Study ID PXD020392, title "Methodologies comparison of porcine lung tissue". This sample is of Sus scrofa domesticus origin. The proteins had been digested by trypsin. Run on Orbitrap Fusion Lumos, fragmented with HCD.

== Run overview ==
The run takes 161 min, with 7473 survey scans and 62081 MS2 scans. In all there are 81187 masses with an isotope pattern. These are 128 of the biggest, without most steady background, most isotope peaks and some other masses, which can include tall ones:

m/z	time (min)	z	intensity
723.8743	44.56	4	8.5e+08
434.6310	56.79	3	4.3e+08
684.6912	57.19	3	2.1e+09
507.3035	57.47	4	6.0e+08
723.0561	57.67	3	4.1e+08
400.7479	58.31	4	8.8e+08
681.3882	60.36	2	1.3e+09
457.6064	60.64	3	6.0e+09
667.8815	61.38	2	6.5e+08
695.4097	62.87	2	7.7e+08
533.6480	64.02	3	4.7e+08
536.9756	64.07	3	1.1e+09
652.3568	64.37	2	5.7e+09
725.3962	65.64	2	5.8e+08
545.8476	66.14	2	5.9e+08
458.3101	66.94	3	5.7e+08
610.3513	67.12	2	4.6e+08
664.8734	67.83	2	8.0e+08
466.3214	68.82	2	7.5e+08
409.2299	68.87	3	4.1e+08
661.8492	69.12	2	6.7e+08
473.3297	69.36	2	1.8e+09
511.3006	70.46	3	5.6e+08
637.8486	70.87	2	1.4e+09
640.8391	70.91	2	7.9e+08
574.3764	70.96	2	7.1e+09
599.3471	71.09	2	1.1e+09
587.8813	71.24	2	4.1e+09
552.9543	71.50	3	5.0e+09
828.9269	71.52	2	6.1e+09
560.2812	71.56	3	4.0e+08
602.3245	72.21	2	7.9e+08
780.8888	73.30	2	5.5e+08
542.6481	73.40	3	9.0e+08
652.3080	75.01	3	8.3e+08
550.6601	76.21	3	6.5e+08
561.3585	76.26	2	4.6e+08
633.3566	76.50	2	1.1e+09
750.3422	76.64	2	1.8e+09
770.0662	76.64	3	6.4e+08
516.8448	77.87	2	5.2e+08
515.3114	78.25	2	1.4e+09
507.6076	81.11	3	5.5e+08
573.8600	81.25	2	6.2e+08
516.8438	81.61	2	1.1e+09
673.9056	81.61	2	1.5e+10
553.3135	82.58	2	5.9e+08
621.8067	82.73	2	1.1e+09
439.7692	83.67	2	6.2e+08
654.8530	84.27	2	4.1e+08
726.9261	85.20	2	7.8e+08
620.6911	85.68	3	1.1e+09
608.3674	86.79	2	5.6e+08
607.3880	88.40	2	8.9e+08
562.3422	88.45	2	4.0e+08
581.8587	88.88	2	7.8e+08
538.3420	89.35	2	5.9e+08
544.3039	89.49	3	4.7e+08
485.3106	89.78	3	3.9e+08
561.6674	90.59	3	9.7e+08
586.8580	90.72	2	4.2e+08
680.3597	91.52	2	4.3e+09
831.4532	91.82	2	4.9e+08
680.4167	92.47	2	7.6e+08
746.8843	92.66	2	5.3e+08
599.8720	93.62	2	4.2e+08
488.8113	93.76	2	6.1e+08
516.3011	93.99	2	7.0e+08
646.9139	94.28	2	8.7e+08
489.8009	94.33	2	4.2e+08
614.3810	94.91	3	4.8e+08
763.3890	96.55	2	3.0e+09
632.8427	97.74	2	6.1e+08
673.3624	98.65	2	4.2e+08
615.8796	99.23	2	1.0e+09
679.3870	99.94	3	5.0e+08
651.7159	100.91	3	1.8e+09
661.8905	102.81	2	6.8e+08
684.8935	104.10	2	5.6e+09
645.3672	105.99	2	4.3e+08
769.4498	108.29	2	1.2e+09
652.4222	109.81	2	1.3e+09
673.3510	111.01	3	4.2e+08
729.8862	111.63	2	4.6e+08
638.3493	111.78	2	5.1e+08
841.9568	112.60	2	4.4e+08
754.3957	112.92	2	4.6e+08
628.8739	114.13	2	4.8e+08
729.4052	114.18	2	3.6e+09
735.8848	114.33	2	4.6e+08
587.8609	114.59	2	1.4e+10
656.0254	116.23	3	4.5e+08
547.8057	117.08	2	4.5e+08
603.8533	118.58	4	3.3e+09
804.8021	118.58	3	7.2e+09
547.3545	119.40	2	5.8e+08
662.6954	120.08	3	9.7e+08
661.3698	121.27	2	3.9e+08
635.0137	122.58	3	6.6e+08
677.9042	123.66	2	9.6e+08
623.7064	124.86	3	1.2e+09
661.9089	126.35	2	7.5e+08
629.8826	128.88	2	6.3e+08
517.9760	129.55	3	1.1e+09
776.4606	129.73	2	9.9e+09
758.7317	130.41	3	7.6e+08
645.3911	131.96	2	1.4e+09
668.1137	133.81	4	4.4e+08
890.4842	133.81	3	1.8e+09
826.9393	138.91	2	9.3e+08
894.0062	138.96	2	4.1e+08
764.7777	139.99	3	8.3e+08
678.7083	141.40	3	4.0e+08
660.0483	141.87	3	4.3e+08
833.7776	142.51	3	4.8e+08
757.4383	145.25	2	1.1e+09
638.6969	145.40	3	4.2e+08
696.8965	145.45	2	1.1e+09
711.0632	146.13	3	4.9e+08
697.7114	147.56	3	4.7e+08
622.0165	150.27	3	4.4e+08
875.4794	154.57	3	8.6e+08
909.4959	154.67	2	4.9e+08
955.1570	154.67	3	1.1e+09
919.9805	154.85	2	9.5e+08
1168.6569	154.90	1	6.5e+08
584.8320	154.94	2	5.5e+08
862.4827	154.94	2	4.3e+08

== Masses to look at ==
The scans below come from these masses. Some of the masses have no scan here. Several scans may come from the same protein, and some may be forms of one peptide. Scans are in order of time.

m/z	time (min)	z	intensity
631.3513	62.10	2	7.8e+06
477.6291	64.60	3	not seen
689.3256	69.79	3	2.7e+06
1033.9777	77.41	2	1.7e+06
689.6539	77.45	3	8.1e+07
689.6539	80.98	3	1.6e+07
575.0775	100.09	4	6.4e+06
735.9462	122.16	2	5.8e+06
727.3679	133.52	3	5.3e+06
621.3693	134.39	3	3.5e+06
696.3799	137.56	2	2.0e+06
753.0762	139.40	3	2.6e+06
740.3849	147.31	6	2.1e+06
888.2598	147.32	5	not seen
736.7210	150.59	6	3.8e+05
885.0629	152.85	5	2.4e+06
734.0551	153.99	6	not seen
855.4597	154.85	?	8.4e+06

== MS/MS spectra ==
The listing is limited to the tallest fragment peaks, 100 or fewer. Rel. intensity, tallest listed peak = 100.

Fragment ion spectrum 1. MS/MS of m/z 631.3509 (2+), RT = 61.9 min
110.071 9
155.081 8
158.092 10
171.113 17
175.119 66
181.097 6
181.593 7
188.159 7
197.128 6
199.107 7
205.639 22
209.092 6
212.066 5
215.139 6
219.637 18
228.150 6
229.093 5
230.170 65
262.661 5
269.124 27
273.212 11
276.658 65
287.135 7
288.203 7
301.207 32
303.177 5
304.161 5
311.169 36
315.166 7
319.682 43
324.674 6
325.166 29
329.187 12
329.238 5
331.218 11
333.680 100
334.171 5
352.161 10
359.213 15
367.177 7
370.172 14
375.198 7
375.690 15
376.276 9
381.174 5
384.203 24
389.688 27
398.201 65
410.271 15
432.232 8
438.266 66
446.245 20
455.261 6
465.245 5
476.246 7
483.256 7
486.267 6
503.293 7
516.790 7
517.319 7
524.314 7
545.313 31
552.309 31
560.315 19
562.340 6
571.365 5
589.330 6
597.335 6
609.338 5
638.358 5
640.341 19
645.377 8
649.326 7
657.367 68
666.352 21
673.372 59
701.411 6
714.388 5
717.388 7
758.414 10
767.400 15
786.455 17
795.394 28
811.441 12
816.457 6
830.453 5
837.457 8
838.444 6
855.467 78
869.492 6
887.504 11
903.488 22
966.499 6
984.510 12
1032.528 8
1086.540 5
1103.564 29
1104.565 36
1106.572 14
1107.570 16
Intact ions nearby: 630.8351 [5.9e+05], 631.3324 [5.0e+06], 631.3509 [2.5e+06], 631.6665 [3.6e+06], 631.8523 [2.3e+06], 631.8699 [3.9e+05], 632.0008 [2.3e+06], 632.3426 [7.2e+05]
Sequence: [TMT6plex]-ESVQITAER 99%
Identified fragments: y1-NH3+ (158.092); y1+ (175.119); whole tag (230.170); y2-NH3+ (287.135); y2+ (304.161); a1+ (331.218); b1+ (359.213); y3+ (375.198); b2+ (446.245); y4+ (476.246); a3+ (517.319); b3+ (545.313); y5+ (589.330); a4+ (645.377); b4+ (673.372); y6+ (717.388); b5+ (786.455); y7+ (816.457); b6-H2O+ (869.492); b6+ (887.504); y8+ (903.488)
Probable second peptide in the scan: [TMT6plex]-AHNNELEPTPGNTLR, 3+, precursor 631.33. Ions: y2+ (288.203); b2+ (438.266); y4+ (503.293); b3+ (552.309); y5+ (560.315); y6+ (657.367); b4+ (666.352); y7+ (758.414); b5+ (795.394); y8+ (855.467); y9+ (984.510)

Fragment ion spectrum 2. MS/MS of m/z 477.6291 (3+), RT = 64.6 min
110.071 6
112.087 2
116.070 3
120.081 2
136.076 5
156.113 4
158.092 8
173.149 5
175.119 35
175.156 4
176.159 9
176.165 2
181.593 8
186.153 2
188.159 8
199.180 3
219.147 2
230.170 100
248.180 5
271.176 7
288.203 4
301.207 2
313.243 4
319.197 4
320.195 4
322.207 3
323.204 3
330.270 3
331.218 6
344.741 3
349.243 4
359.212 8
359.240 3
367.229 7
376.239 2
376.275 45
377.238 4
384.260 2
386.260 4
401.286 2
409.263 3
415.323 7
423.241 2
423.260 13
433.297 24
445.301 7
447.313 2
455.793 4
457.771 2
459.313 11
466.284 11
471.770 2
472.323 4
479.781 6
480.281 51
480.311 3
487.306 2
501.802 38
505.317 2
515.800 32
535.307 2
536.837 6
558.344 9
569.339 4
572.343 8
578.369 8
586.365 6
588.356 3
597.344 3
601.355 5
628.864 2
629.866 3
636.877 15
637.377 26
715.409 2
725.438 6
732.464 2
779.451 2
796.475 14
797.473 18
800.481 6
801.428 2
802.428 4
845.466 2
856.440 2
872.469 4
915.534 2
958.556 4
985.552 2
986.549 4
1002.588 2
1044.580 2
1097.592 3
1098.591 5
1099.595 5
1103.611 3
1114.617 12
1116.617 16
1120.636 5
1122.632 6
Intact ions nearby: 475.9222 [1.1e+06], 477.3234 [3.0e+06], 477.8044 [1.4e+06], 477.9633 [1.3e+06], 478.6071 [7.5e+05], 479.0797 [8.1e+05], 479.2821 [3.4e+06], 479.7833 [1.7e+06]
Sequence: [TMT6plex]-EK[TMT6plex]ENALLR 99%
Identified fragments: imm R-NH3 (112.087); y1-NH3+ (158.092); y1+ (175.119); whole tag (230.170); y2-NH3+ (271.176); y2+ (288.203); a1+ (331.218); b1+ (359.212); y3-NH3+ (384.260); y3+ (401.286); b3++ (423.260); b4-NH3++ (471.770); y4+ (472.323); b4++ (480.281); b5++ (515.800); y7++ (536.837); y5-NH3+ (569.339); b6++ (572.343); y5+ (586.365); y6+ (715.409)

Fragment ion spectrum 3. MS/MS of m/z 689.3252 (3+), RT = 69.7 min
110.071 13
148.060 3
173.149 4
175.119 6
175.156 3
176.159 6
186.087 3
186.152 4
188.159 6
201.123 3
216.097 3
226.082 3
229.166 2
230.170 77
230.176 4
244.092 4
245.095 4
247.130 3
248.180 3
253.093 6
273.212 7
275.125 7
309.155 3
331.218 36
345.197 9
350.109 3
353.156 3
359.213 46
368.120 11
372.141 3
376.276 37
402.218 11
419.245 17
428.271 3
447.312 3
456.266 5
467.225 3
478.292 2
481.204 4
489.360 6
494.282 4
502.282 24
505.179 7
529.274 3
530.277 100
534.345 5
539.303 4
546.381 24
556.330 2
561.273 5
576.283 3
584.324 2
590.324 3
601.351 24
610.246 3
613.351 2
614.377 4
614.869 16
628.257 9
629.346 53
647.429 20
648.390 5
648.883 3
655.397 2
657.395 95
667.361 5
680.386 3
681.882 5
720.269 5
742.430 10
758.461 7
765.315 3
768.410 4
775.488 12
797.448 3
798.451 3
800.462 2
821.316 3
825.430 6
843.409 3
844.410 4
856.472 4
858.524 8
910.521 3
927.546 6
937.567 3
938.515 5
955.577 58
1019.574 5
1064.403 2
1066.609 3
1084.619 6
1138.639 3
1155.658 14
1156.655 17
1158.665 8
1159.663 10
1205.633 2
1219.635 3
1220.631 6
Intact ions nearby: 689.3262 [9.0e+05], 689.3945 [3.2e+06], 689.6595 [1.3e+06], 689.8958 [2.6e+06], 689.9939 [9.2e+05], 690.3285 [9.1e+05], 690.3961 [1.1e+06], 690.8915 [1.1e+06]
Sequence: [TMT6plex]-DGQVINETSQHHDDLE 99%
Identified fragments: imm H (110.071); y1+ (148.060); whole tag (230.170); b1+ (345.197); internal-SQH (353.156); internal-HDD (368.120); b2+ (402.218); internal-HDDL (481.204); a3+ (502.282); internal-HHDD (505.179); b3+ (530.277); a4+ (601.351); y5-H2O+ (610.246); y5+ (628.257); b4+ (629.346); b5+ (742.430); y6+ (765.315); b6+ (856.472)

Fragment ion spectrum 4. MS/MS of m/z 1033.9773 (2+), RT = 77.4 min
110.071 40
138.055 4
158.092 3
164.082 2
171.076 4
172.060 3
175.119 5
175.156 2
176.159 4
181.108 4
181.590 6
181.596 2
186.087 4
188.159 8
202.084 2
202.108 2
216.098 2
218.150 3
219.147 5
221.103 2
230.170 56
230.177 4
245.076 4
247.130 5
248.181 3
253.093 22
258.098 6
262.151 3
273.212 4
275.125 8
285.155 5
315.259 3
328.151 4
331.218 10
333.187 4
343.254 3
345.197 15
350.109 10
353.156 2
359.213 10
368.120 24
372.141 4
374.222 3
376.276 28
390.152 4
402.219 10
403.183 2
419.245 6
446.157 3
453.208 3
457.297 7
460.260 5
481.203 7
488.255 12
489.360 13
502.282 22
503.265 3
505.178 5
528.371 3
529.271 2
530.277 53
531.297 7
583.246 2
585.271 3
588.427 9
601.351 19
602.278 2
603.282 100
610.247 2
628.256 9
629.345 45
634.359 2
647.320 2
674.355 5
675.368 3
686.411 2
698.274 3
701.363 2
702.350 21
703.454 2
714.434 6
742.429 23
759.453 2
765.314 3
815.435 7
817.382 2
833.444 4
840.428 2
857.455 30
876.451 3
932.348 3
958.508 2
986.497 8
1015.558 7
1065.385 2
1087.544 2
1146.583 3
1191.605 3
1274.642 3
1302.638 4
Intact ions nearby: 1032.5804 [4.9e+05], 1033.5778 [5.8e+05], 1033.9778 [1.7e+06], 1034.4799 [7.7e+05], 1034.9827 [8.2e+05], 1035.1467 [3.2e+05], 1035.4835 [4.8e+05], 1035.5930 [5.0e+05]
Compared with scan 3, the neutral mass is about 0.99 Da heavier. Recurring here: scan 3's b1+, b2+, b3+, b4+, b5+, y5+ and y6+. Shifted by that mass: that scan's b6+ to 857.455.
Sequence: [TMT6plex]-DGQVIN[Deamidated]ETSQHHDDLE 98%
Identified fragments: imm H (110.071); whole tag (230.170); internal-GQV (285.155); b1+ (345.197); internal-SQH (353.156); internal-HDD (368.120); a2+ (374.222); internal-HHD (390.152); b2+ (402.219); internal-QHH (403.183); internal-HDDL (481.203); a3+ (502.282); internal-HHDD (505.178); b3+ (530.277); a4+ (601.351); y5-H2O+ (610.247); y5+ (628.256); b4+ (629.345); a5+ (714.434); b5+ (742.429); y6+ (765.314); b6-NH3+ (840.428); b6+ (857.455); a7+ (958.508); b7+ (986.497); b8+ (1087.544); a10+ (1274.642); b10+ (1302.638)

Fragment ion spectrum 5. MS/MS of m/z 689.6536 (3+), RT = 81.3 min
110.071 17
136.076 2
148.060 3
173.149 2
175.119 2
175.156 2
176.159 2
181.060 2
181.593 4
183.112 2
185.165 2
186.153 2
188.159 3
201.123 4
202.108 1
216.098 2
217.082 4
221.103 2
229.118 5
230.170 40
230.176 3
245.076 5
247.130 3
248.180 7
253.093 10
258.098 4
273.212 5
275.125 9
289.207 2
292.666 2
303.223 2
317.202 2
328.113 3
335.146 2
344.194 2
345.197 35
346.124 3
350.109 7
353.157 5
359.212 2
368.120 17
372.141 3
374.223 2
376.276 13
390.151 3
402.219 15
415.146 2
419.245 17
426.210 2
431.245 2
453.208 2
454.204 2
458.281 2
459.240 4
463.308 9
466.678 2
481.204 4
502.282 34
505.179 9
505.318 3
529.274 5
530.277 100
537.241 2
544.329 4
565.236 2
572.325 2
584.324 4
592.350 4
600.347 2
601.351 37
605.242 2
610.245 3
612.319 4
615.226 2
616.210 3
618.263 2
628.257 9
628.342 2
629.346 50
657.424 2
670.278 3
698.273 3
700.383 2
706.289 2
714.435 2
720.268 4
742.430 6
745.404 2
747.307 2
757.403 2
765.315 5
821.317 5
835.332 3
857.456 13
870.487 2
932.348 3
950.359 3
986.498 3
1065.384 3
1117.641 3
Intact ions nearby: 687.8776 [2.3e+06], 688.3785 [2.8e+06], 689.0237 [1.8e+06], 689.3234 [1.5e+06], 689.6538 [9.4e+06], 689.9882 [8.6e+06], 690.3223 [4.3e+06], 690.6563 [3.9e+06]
The same neutral mass as scan 4, at another charge, but 4 min later. Shared peaks include that scan's b2+, b3+, b4+, b5+, b6+, b7+, y5+ and y6+.
Sequence: [TMT6plex]-DGQVIN[Deamidated]ETSQHHDDLE 98%
Identified fragments: imm H (110.071); y1+ (148.060); internal-IN[Deamidated]-CO (201.123); internal-SQ (216.098); internal-N[Deamidated]E-CO (217.082); internal-IN[Deamidated] (229.118); whole tag (230.170); internal-N[Deamidated]E (245.076); internal-HH-CO (247.130); internal-HD (253.093); internal-HH (275.125); a1+ (317.202); internal-N[Deamidated]ET-H2O (328.113); internal-SQH-H2O (335.146); b1+ (345.197); internal-N[Deamidated]ET (346.124); internal-SQH (353.157); internal-HDD (368.120); a2+ (374.223); internal-HHD (390.151); b2+ (402.219); internal-TSQH (454.204); internal-HDDL (481.204); a3+ (502.282); internal-HHDD (505.179); b3+ (530.277); a4+ (601.351); y5-H2O+ (610.245); b4-NH3+ (612.319); y5+ (628.257); b4+ (629.346); a5+ (714.435); b5+ (742.430); y6-H2O+ (747.307); y6+ (765.315); b6+ (857.456); b7+ (986.498)

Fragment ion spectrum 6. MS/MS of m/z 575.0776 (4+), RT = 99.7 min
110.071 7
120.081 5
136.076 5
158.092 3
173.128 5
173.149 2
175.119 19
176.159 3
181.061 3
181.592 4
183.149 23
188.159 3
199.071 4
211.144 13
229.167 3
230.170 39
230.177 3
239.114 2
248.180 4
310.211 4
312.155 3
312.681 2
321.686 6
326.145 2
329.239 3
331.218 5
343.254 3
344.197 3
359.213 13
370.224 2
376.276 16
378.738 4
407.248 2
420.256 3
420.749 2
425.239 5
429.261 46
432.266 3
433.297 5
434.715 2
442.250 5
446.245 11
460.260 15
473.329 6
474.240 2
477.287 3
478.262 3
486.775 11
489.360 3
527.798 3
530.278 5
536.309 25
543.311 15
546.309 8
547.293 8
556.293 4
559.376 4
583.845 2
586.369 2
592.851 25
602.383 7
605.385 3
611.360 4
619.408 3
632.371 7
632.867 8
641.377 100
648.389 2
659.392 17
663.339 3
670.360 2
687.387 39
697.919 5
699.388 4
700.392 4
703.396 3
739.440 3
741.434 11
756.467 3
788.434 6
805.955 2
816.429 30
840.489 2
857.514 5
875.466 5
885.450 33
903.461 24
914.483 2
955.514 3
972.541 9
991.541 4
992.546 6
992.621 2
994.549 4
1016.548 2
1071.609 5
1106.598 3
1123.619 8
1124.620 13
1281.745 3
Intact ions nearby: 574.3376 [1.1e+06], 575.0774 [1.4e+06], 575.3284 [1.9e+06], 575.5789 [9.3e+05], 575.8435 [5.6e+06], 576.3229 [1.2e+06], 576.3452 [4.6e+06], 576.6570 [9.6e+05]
Sequence: [TMT6plex]-ETNLESLPLVDTHSK[TMT6plex]R 99%
Identified fragments: imm H (110.071); y1-NH3+ (158.092); y1+ (175.119); internal-LP-CO (183.149); internal-LP (211.144); whole tag (230.170); internal-TH (239.114); y3++ (310.211); internal-THS (326.145); a1+ (331.218); b1+ (359.213); y4-NH3++ (370.224); y4++ (378.738); y5-H2O++ (420.256); y5-NH3++ (420.749); internal-PLVD (425.239); y5++ (429.261); a2+ (432.266); b2-H2O+ (442.250); b2+ (460.260); y6-NH3++ (478.262); y6++ (486.775); y7-NH3++ (527.798); y7++ (536.309); a3+ (546.309); b3-H2O+ (556.293); y8-H2O++ (583.845); y8++ (592.851); y3-NH3+ (602.383); y3+ (619.408); y9-H2O++ (632.371); y9-NH3++ (632.867); y9++ (641.377); a4+ (659.392); b4-NH3+ (670.360); b4+ (687.387); y10++ (697.919); y4-NH3+ (739.440); y11++ (741.434); y4+ (756.467); a5+ (788.434); y12++ (805.955); b5+ (816.429); y5-NH3+ (840.489); y5+ (857.514); a6+ (875.466); b6-H2O+ (885.450); b6+ (903.461); y6-NH3+ (955.514); y6+ (972.541); b7+ (1016.548); y7+ (1071.609); y9+ (1281.745)

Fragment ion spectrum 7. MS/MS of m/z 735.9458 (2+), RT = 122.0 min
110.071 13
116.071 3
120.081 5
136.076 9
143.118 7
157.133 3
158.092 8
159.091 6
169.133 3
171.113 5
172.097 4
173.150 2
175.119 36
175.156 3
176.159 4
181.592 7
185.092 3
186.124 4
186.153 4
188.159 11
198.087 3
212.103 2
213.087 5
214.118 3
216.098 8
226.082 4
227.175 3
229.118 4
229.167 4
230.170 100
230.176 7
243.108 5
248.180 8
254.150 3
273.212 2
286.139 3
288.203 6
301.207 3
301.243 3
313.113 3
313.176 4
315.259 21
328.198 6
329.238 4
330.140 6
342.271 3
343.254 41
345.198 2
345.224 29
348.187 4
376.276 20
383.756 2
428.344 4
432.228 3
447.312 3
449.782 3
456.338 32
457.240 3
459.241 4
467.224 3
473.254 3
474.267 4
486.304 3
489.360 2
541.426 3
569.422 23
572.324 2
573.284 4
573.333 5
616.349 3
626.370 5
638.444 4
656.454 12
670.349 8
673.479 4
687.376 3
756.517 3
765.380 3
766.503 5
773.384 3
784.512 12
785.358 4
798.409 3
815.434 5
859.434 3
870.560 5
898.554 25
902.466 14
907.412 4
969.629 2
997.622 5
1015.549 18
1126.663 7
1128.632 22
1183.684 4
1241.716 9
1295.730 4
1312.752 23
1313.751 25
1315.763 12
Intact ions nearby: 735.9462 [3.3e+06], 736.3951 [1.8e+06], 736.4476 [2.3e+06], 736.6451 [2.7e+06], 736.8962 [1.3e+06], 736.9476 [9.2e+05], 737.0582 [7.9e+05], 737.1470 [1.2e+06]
Sequence: [TMT6plex]-LLLSQNVEGIR 99%
Identified fragments: internal-GI-CO (143.118); y1-NH3+ (158.092); internal-GI (171.113); y1+ (175.119); internal-NV-CO (186.124); internal-SQ-H2O (198.087); internal-NV (214.118); internal-SQ (216.098); internal-LL (227.175); internal-VE (229.118); whole tag (230.170); internal-QN (243.108); internal-VEG (286.139); y2+ (288.203); a1+ (315.259); y3-NH3+ (328.198); internal-SQN (330.140); b1+ (343.254); y3+ (345.224); a2+ (428.344); b2+ (456.338); y4-NH3+ (457.240); y4+ (474.267); a3+ (541.426); b3+ (569.422); y5+ (573.333); b4-H2O+ (638.444); b4+ (656.454); y6-NH3+ (670.349); y6+ (687.376); a5+ (756.517); b5-H2O+ (766.503); b5+ (784.512); y7-NH3+ (798.409); y7+ (815.434); a6+ (870.560); b6+ (898.554); y8+ (902.466); a7+ (969.629); b7+ (997.622); y9+ (1015.549); b8+ (1126.663); y10+ (1128.632); b9+ (1183.684)

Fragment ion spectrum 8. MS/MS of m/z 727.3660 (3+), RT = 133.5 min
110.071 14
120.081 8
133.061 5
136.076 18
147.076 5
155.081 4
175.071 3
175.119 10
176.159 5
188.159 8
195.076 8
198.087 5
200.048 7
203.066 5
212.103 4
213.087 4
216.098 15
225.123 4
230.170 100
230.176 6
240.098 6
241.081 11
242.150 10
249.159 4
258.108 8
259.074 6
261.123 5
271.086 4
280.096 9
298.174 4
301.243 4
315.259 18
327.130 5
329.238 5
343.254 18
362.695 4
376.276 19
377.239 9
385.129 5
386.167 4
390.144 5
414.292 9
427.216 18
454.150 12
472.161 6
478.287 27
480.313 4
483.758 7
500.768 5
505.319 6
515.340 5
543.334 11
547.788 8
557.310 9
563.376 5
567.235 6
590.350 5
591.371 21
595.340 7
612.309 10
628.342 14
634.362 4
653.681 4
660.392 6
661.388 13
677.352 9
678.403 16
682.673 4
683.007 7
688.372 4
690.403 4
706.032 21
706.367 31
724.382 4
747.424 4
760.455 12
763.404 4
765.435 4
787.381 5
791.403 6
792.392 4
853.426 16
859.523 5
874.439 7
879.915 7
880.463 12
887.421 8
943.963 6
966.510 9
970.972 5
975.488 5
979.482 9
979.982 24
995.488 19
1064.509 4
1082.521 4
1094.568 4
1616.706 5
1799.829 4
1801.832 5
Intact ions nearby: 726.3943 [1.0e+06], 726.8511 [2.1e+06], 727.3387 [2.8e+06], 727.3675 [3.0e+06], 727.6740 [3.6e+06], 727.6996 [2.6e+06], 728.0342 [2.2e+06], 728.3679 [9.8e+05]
Sequence: [TMT6plex]-LHDEEIQELQAQIQEQ 90%
Identified fragments: imm H (110.071); y1+ (147.076); whole tag (230.170); y2-H2O+ (258.108); b3++ (298.174); a1+ (315.259); b1+ (343.254); b4++ (362.695); y3-H2O+ (386.167); b5++ (427.216); b2+ (480.313); b6++ (483.758); b7++ (547.788); b3+ (595.340); b8++ (612.309); b4-H2O+ (706.367); b4+ (724.382); b5+ (853.426); b13-NH3++ (880.463); b6+ (966.510); b7+ (1094.568)

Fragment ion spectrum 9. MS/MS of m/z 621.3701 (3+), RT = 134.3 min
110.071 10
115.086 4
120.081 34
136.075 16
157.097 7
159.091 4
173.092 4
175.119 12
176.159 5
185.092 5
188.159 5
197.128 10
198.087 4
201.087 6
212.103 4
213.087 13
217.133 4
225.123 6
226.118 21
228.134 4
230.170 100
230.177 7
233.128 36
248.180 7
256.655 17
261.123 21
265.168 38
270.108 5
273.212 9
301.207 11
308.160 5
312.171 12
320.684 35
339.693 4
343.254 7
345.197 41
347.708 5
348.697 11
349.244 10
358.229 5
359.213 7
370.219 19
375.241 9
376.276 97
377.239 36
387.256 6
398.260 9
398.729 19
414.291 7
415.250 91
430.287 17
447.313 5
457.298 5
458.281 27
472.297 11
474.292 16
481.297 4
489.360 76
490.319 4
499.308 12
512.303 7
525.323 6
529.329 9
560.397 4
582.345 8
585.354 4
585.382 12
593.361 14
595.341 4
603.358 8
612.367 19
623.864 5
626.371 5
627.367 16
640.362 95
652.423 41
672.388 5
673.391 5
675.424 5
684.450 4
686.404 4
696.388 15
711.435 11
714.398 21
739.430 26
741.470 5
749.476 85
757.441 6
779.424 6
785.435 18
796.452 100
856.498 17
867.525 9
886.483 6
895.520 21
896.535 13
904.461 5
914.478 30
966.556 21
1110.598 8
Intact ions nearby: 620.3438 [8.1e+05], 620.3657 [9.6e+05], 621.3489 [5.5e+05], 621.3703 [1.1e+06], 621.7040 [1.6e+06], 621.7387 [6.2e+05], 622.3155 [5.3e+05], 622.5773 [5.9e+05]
Sequence: [TMT6plex]-ANPQVGVAFPYIK[TMT6plex] 99%
Identified fragments: imm F (120.081); imm Y (136.075); internal-VG (157.097); internal-NP (212.103); internal-PQ (226.118); internal-QV (228.134); whole tag (230.170); internal-PY-CO (233.128); internal-PY (261.123); a1+ (273.212); b1+ (301.207); y4++ (375.241); y1+ (376.276); a2+ (387.256); b2+ (415.250); y2+ (489.360); b3+ (512.303); y9-NH3++ (603.358); a4+ (612.367); b4+ (640.362); y3+ (652.423); a5+ (711.435); b5+ (739.430); y4+ (749.476); b6-NH3+ (779.424); b6+ (796.452); a7+ (867.525); b7+ (895.520); b8+ (966.556)

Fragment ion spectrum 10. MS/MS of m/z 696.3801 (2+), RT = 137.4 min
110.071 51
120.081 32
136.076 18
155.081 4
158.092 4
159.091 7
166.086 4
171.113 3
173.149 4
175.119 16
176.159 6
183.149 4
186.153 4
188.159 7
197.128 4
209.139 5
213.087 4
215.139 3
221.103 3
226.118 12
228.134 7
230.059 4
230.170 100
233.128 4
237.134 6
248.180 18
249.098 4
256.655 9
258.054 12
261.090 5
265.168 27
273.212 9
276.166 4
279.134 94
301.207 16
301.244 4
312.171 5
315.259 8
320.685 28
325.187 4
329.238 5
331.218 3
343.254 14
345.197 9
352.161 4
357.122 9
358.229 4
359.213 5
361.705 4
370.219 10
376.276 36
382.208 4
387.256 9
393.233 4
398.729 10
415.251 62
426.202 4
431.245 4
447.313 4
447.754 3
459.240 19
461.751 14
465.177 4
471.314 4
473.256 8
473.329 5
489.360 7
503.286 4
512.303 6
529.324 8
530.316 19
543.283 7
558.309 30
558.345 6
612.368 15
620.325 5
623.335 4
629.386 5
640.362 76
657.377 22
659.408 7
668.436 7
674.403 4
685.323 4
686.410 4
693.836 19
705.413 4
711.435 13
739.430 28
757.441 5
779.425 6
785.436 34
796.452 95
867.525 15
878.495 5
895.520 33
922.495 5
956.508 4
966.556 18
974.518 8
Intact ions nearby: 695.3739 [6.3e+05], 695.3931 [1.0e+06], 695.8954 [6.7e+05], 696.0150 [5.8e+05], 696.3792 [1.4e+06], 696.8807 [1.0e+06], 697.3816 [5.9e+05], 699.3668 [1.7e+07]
Against scan 9, the neutral mass is about 470.34 Da lighter. Shared peaks include scan 9's b1+, b2+, b3+, b4+, b5+, b6+, b7+ and b8+. Moved by the same mass: that scan's y4+ to 279.134 (y2+ here).
Sequence: [TMT6plex]-ANPQVGVAFPY 99%
Identified fragments: imm F (120.081); imm Y (136.076); internal-GVA (228.134); whole tag (230.170); a1+ (273.212); y2+ (279.134); b1+ (301.207); internal-PQV (325.187); internal-PQVG (382.208); a2+ (387.256); b2+ (415.251); y3+ (426.202); b3+ (512.303); a4+ (612.368); b4-NH3+ (623.335); b4+ (640.362); a5+ (711.435); b5+ (739.430); b6-NH3+ (779.425); b6+ (796.452); a7+ (867.525); b7-NH3+ (878.495); b7+ (895.520); b8+ (966.556)

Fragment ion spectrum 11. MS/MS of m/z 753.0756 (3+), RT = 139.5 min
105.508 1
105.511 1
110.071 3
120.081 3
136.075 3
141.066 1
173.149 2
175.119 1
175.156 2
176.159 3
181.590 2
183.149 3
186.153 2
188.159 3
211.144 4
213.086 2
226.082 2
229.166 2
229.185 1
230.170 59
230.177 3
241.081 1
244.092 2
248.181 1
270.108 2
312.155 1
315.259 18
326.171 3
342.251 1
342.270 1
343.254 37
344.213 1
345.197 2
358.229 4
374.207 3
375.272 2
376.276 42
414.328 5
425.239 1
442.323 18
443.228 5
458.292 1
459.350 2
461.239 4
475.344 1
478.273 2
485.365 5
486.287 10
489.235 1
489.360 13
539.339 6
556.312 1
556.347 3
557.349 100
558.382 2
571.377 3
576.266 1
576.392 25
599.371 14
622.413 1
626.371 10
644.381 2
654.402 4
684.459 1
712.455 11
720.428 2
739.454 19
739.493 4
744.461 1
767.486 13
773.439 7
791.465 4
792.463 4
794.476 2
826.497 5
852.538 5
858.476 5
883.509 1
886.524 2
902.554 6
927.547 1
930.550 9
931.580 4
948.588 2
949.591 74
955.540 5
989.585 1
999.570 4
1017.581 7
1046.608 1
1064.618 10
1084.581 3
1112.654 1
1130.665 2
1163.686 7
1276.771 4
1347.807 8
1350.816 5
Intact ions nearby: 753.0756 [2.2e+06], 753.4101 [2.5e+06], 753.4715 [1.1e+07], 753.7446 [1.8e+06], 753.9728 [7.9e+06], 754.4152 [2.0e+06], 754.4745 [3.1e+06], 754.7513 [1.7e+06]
Sequence: [TMT6plex]-QQIINEEGTELFSYK[TMT6plex] 99%
Identified fragments: imm F (120.081); imm Y (136.075); whole tag (230.170); b1+ (358.229); y1+ (376.276); a2+ (458.292); b2+ (486.287); y2+ (539.339); a3+ (571.377); b3+ (599.371); y3+ (626.371); a4+ (684.459); b4+ (712.455); y4+ (773.439); b5+ (826.497); y5+ (886.524); a6+ (927.547); b6+ (955.540); b7+ (1084.581)
Probable second peptide in the scan: [TMT6plex]-LVDPLYSIK[TMT6plex], 2+, precursor 753.47. Ions: b2+ (442.323); y2+ (489.360); b3+ (557.349); y3+ (576.392); b4+ (654.402); y4+ (739.454); b5+ (767.486); y5+ (852.538); b6+ (930.550); y6+ (949.591); b7+ (1017.581); y7+ (1064.618); b8+ (1130.665); y8+ (1163.686)

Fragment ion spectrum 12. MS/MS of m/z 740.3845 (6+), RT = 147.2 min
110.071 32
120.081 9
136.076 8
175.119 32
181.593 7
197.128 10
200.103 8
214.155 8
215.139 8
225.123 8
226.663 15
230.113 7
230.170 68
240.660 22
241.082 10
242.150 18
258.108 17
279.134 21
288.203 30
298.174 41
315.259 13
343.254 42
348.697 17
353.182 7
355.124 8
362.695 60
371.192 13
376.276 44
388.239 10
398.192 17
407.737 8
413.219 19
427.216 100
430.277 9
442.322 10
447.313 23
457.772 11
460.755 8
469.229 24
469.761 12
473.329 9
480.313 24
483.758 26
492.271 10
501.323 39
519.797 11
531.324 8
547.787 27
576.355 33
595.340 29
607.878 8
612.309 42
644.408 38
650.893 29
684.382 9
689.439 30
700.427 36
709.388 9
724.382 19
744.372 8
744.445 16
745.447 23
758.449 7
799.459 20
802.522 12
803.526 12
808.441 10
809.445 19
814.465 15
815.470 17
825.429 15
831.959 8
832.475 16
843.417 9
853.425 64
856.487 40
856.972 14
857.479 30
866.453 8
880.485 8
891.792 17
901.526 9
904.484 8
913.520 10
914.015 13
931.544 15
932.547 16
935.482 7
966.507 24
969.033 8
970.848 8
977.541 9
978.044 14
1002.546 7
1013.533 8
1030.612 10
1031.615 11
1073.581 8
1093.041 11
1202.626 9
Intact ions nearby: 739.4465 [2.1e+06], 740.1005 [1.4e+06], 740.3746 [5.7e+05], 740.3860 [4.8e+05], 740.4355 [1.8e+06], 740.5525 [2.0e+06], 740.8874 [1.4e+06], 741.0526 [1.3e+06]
Sequence: [TMT6plex]-LHDEEIQELQAQIQEQHVQIDM[Oxidation]DVSK[TMT6plex]PDLTAALR, carrying a sodium ion in place of a proton (+21.982 Da) at an undetermined site 40%
Identified fragments: imm H (110.071); y1+ (175.119); internal-LT-H2O (197.128); internal-QA (200.103); internal-IQ-CO (214.155); internal-LT (215.139); internal-QE-CO (230.113); whole tag (230.170); b2++ (240.660); internal-IQ (242.150); internal-QE (258.108); y2+ (288.203); b3++ (298.174); a1+ (315.259); b1+ (343.254); internal-EIQ-H2O (353.182); b4++ (362.695); internal-EIQ (371.192); b5++ (427.216); y4+ (430.277); b2+ (480.313); b6++ (483.758); y5+ (531.324); b7++ (547.787); b3+ (595.340); y6+ (644.408); y10++ (650.893); y11++ (700.427); b4+ (724.382); a5+ (825.429); b12++ (843.417); b5+ (853.425); y8+ (856.487); b6+ (966.507)

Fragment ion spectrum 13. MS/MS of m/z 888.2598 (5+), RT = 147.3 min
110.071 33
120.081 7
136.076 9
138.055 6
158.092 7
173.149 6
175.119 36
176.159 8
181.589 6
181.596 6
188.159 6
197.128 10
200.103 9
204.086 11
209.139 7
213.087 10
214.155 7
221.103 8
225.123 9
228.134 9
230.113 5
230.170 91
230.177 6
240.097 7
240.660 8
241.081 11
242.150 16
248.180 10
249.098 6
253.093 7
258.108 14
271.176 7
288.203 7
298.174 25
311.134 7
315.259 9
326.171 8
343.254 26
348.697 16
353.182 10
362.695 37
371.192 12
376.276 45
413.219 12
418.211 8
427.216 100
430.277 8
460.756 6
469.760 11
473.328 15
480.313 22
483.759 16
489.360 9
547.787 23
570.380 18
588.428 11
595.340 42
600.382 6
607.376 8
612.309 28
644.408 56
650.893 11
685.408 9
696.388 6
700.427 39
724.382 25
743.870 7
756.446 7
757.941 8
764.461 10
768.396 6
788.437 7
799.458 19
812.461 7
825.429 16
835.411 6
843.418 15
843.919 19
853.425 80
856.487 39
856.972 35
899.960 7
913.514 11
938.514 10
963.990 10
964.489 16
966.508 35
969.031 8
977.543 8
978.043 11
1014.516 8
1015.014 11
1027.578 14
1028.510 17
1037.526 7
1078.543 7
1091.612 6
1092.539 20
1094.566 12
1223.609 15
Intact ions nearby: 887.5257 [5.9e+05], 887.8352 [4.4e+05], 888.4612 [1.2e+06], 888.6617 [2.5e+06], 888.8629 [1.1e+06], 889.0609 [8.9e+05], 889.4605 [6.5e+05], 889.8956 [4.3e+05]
Sequence: not identified

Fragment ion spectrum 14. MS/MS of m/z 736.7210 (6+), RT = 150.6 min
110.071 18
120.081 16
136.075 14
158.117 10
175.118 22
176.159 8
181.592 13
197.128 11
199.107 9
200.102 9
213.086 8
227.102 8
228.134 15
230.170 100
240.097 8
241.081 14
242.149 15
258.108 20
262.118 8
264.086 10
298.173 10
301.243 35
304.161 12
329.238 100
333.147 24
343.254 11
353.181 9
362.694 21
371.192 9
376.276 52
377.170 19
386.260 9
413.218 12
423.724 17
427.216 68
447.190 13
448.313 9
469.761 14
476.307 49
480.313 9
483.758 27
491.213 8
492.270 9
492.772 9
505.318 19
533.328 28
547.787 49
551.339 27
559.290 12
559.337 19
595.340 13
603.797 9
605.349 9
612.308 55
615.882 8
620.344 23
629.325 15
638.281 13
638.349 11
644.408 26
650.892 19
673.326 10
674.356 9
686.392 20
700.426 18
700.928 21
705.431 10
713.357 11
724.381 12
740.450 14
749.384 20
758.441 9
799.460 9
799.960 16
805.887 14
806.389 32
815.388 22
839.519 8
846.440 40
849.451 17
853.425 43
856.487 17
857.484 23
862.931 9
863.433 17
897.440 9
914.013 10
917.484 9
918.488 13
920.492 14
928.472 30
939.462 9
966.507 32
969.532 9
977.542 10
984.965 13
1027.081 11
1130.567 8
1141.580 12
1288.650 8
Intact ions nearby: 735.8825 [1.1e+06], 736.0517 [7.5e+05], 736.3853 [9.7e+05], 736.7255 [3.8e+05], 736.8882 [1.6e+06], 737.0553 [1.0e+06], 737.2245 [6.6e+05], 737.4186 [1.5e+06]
Compared with scan 8, the neutral mass is about 2235.21 Da heavier. Shared peaks include scan 8's b4+, b4++, b5+, b5++, b6+, b6++, b7++ and b8++.
Sequence: [TMT6plex]-LHDEEIQELQAQIQEQHVQIDM[Oxidation]DVSK[TMT6plex]PDLTAALR 90%
Identified fragments: imm H (110.071); y1+ (175.118); whole tag (230.170); b3++ (298.173); b1+ (343.254); internal-EIQ-H2O (353.181); b4++ (362.694); internal-EIQ (371.192); b5++ (427.216); b2+ (480.313); b6++ (483.758); b7++ (547.787); b3+ (595.340); b8-NH3++ (603.797); b8++ (612.308); y6+ (644.408); y10++ (650.892); y11++ (700.426); y11++ isotope (700.928); b4+ (724.381); b5+ (853.425); y8+ (856.487); b6+ (966.507)

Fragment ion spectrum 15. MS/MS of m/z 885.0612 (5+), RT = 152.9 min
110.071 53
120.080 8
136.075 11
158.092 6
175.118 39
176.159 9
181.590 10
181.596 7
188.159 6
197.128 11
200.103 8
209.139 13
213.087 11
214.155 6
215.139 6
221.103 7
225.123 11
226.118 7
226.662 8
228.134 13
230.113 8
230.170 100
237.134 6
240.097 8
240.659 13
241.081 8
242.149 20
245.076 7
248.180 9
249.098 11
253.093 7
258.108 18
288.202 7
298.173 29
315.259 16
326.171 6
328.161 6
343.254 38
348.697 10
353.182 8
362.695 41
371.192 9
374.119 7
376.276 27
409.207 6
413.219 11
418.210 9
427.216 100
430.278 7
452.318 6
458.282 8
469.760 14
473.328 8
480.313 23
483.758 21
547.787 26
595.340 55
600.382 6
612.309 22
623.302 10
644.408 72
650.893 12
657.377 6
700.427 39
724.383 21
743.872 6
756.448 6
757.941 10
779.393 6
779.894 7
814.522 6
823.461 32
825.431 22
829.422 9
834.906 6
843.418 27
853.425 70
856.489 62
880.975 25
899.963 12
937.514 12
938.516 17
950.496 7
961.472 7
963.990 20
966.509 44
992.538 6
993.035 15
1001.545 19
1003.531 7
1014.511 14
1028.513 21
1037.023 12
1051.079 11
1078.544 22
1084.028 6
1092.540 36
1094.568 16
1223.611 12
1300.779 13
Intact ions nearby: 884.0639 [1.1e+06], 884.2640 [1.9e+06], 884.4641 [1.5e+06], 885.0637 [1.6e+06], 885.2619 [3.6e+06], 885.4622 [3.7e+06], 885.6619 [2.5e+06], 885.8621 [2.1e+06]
Relative to scan 14, the neutral mass is about 5.99 Da heavier. The peaks in common include that scan's b6+, b6++, b7++, y1+, y6+, y8+, y10++ and y11++.
Sequence: [TMT6plex]-LHDEEIQELQAQIQEQHVQIDMDVSK[TMT6plex]PDLTAALR, carrying a sodium ion in place of a proton (+21.982 Da) at an undetermined site 90%
Identified fragments: imm H (110.071); y1-NH3+ (158.092); y1+ (175.118); internal-LT-H2O (197.128); internal-QA (200.103); internal-HV-CO (209.139); internal-PD (213.087); internal-IQ-CO (214.155); internal-LT (215.139); internal-VQ (228.134); internal-QE-CO (230.113); whole tag (230.170); internal-HV (237.134); internal-QE-H2O (240.097); b2++ (240.659); internal-IQ (242.149); internal-DE (245.076); internal-HD (253.093); internal-QE (258.108); y2+ (288.202); b3++ (298.173); a1+ (315.259); internal-PDL (326.171); internal-QAQ (328.161); b1+ (343.254); internal-EIQ-H2O (353.182); b4++ (362.695); internal-EIQ (371.192); internal-DEE (374.119); b5-H2O++ (418.210); b5++ (427.216); y4+ (430.278); a2+ (452.318); b2+ (480.313); b6++ (483.758); b7++ (547.787); b3+ (595.340); b8++ (623.302); y6+ (644.408); y10++ (650.893); internal-SK[TMT6plex]PD (657.377); y11++ (700.427); b4+ (724.383); b10++ (743.872); y12++ (757.941); b11++ (779.393); b11++ isotope (779.894); y13++ (823.461); a5+ (825.431); b12-NH3++ (834.906); b12++ (843.418); b5+ (853.425); y8+ (856.489); y14++ (880.975); b13++ (899.963); y15++ (937.514); a6+ (938.516); b14++ (963.990); b6+ (966.509); y16-H2O++ (992.538); y16-NH3++ (993.035); y16++ (1001.545); b15++ (1028.513); y17++ (1051.079); b16-NH3++ (1084.028); b16++ (1092.540); b7+ (1094.568); y10+ (1300.779)

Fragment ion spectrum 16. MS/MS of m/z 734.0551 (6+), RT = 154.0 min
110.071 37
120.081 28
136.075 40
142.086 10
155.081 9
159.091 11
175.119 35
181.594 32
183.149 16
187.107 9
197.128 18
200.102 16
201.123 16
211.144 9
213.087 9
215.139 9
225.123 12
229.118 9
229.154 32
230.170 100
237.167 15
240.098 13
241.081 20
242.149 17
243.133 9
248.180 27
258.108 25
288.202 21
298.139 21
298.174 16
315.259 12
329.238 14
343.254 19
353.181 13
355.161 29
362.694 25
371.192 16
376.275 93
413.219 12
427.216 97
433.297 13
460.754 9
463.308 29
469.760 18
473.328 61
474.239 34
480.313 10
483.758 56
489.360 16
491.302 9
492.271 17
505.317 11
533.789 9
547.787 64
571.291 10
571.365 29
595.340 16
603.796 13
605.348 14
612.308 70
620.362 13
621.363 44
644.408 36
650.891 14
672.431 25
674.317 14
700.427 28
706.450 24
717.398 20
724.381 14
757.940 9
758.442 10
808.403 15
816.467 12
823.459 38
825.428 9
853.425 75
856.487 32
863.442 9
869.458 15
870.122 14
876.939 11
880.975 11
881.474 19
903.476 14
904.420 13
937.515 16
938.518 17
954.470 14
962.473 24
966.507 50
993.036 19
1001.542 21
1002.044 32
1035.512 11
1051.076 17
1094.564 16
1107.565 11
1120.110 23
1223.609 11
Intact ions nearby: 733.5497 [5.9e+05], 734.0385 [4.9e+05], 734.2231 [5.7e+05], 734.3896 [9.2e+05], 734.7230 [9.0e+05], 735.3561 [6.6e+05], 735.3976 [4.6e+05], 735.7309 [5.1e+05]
Against scan 14, the neutral mass is about 16.00 Da lighter. Shared peaks include scan 14's b6++, b7++, b8++, y1+, y6+, y8+, y10++ and y11++.
Sequence: [TMT6plex]-LHDEEIQELQAQIQEQHVQIDMDVSK[TMT6plex]PDLTAALR 99%
Identified fragments: imm H (110.071); y1+ (175.119); internal-VS (187.107); internal-LT-H2O (197.128); internal-QA (200.102); internal-ID-CO (201.123); internal-PD (213.087); internal-LT (215.139); internal-EI-H2O (225.123); internal-ID (229.118); whole tag (230.170); internal-QE-H2O (240.098); internal-IQ (242.149); internal-EI (243.133); internal-QE (258.108); y2+ (288.202); b3++ (298.174); a1+ (315.259); b1+ (343.254); internal-EIQ-H2O (353.181); b4++ (362.694); internal-EIQ (371.192); b5++ (427.216); b2+ (480.313); b6++ (483.758); b7++ (547.787); b3+ (595.340); b8-NH3++ (603.796); b8++ (612.308); y6+ (644.408); y10++ (650.891); y11++ (700.427); b4+ (724.381); y12++ (757.940); y12++ isotope (758.442); y13++ (823.459); a5+ (825.428); b5+ (853.425); y8+ (856.487); y14++ (880.975); y14++ isotope (881.474); y15++ (937.515); a6+ (938.518); b22+++ (962.473); b6+ (966.507); y16-NH3++ (993.036); y16++ (1001.542); y16++ isotope (1002.044); y17++ (1051.076); b7+ (1094.564); b8+ (1223.609)

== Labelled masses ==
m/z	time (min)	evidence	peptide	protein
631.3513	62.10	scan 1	[TMT6plex]-ESVQITAER	ERC1
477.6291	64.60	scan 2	[TMT6plex]-EK[TMT6plex]ENALLR	ERC1
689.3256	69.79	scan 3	[TMT6plex]-DGQVINETSQHHDDLE	VIM
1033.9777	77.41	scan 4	[TMT6plex]-DGQVIN[Deamidated]ETSQHHDDLE	VIM
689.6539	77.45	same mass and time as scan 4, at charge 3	[TMT6plex]-DGQVIN[Deamidated]ETSQHHDDLE	VIM
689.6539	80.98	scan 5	[TMT6plex]-DGQVIN[Deamidated]ETSQHHDDLE	VIM
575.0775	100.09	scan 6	[TMT6plex]-ETNLESLPLVDTHSK[TMT6plex]R	VIM
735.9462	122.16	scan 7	[TMT6plex]-LLLSQNVEGIR	Protein NDNF (A0A8D0TQA4)
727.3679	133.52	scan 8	[TMT6plex]-LHDEEIQELQAQIQEQ	VIM
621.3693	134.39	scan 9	[TMT6plex]-ANPQVGVAFPYIK[TMT6plex]	XRCC5
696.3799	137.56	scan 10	[TMT6plex]-ANPQVGVAFPY	XRCC5
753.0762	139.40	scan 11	[TMT6plex]-QQIINEEGTELFSYK[TMT6plex]	Protein NDNF (A0A8D0TQA4)
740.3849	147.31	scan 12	[TMT6plex]-LHDEEIQELQAQIQEQHVQIDM[Oxidation]DVSK[TMT6plex]PDLTAALR with a sodium ion in place of a proton (+21.982 Da); the site is not settled (only a guess)	VIM, if the peptide is right
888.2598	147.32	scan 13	unassigned	-
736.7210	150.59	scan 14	[TMT6plex]-LHDEEIQELQAQIQEQHVQIDM[Oxidation]DVSK[TMT6plex]PDLTAALR	VIM
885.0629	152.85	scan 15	[TMT6plex]-LHDEEIQELQAQIQEQHVQIDMDVSK[TMT6plex]PDLTAALR, carrying a sodium ion in place of a proton (+21.982 Da) at an undetermined site	VIM
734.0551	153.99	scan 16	[TMT6plex]-LHDEEIQELQAQIQEQHVQIDMDVSK[TMT6plex]PDLTAALR	VIM
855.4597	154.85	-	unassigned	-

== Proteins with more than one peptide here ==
- Scans 1 and 2: 2 peptides of ELKS/RAB6-interacting/CAST family member 1 (ERC1, A0A8D0M917). These scans cover residues 354-361 and 852-860 of its 1138 residues.
- Scans 3, 4, 5, 6, 8, 14, 15 and 16: 4 peptides of Vimentin (VIM, P02543). These scans cover residues 237-270, 425-440 and 451-466 of its 466 residues. Scan 12 may belong here too.
- Scans 7 and 11: 2 peptides of Protein NDNF (A0A8D0TQA4). These scans cover residues 132-146 and 412-422 of its 585 residues.
- Scans 9 and 10: 2 peptides of X-ray repair cross-complementing protein 5 (XRCC5, A0A8D1X099). These scans cover residues 470-482 of its 835 residues.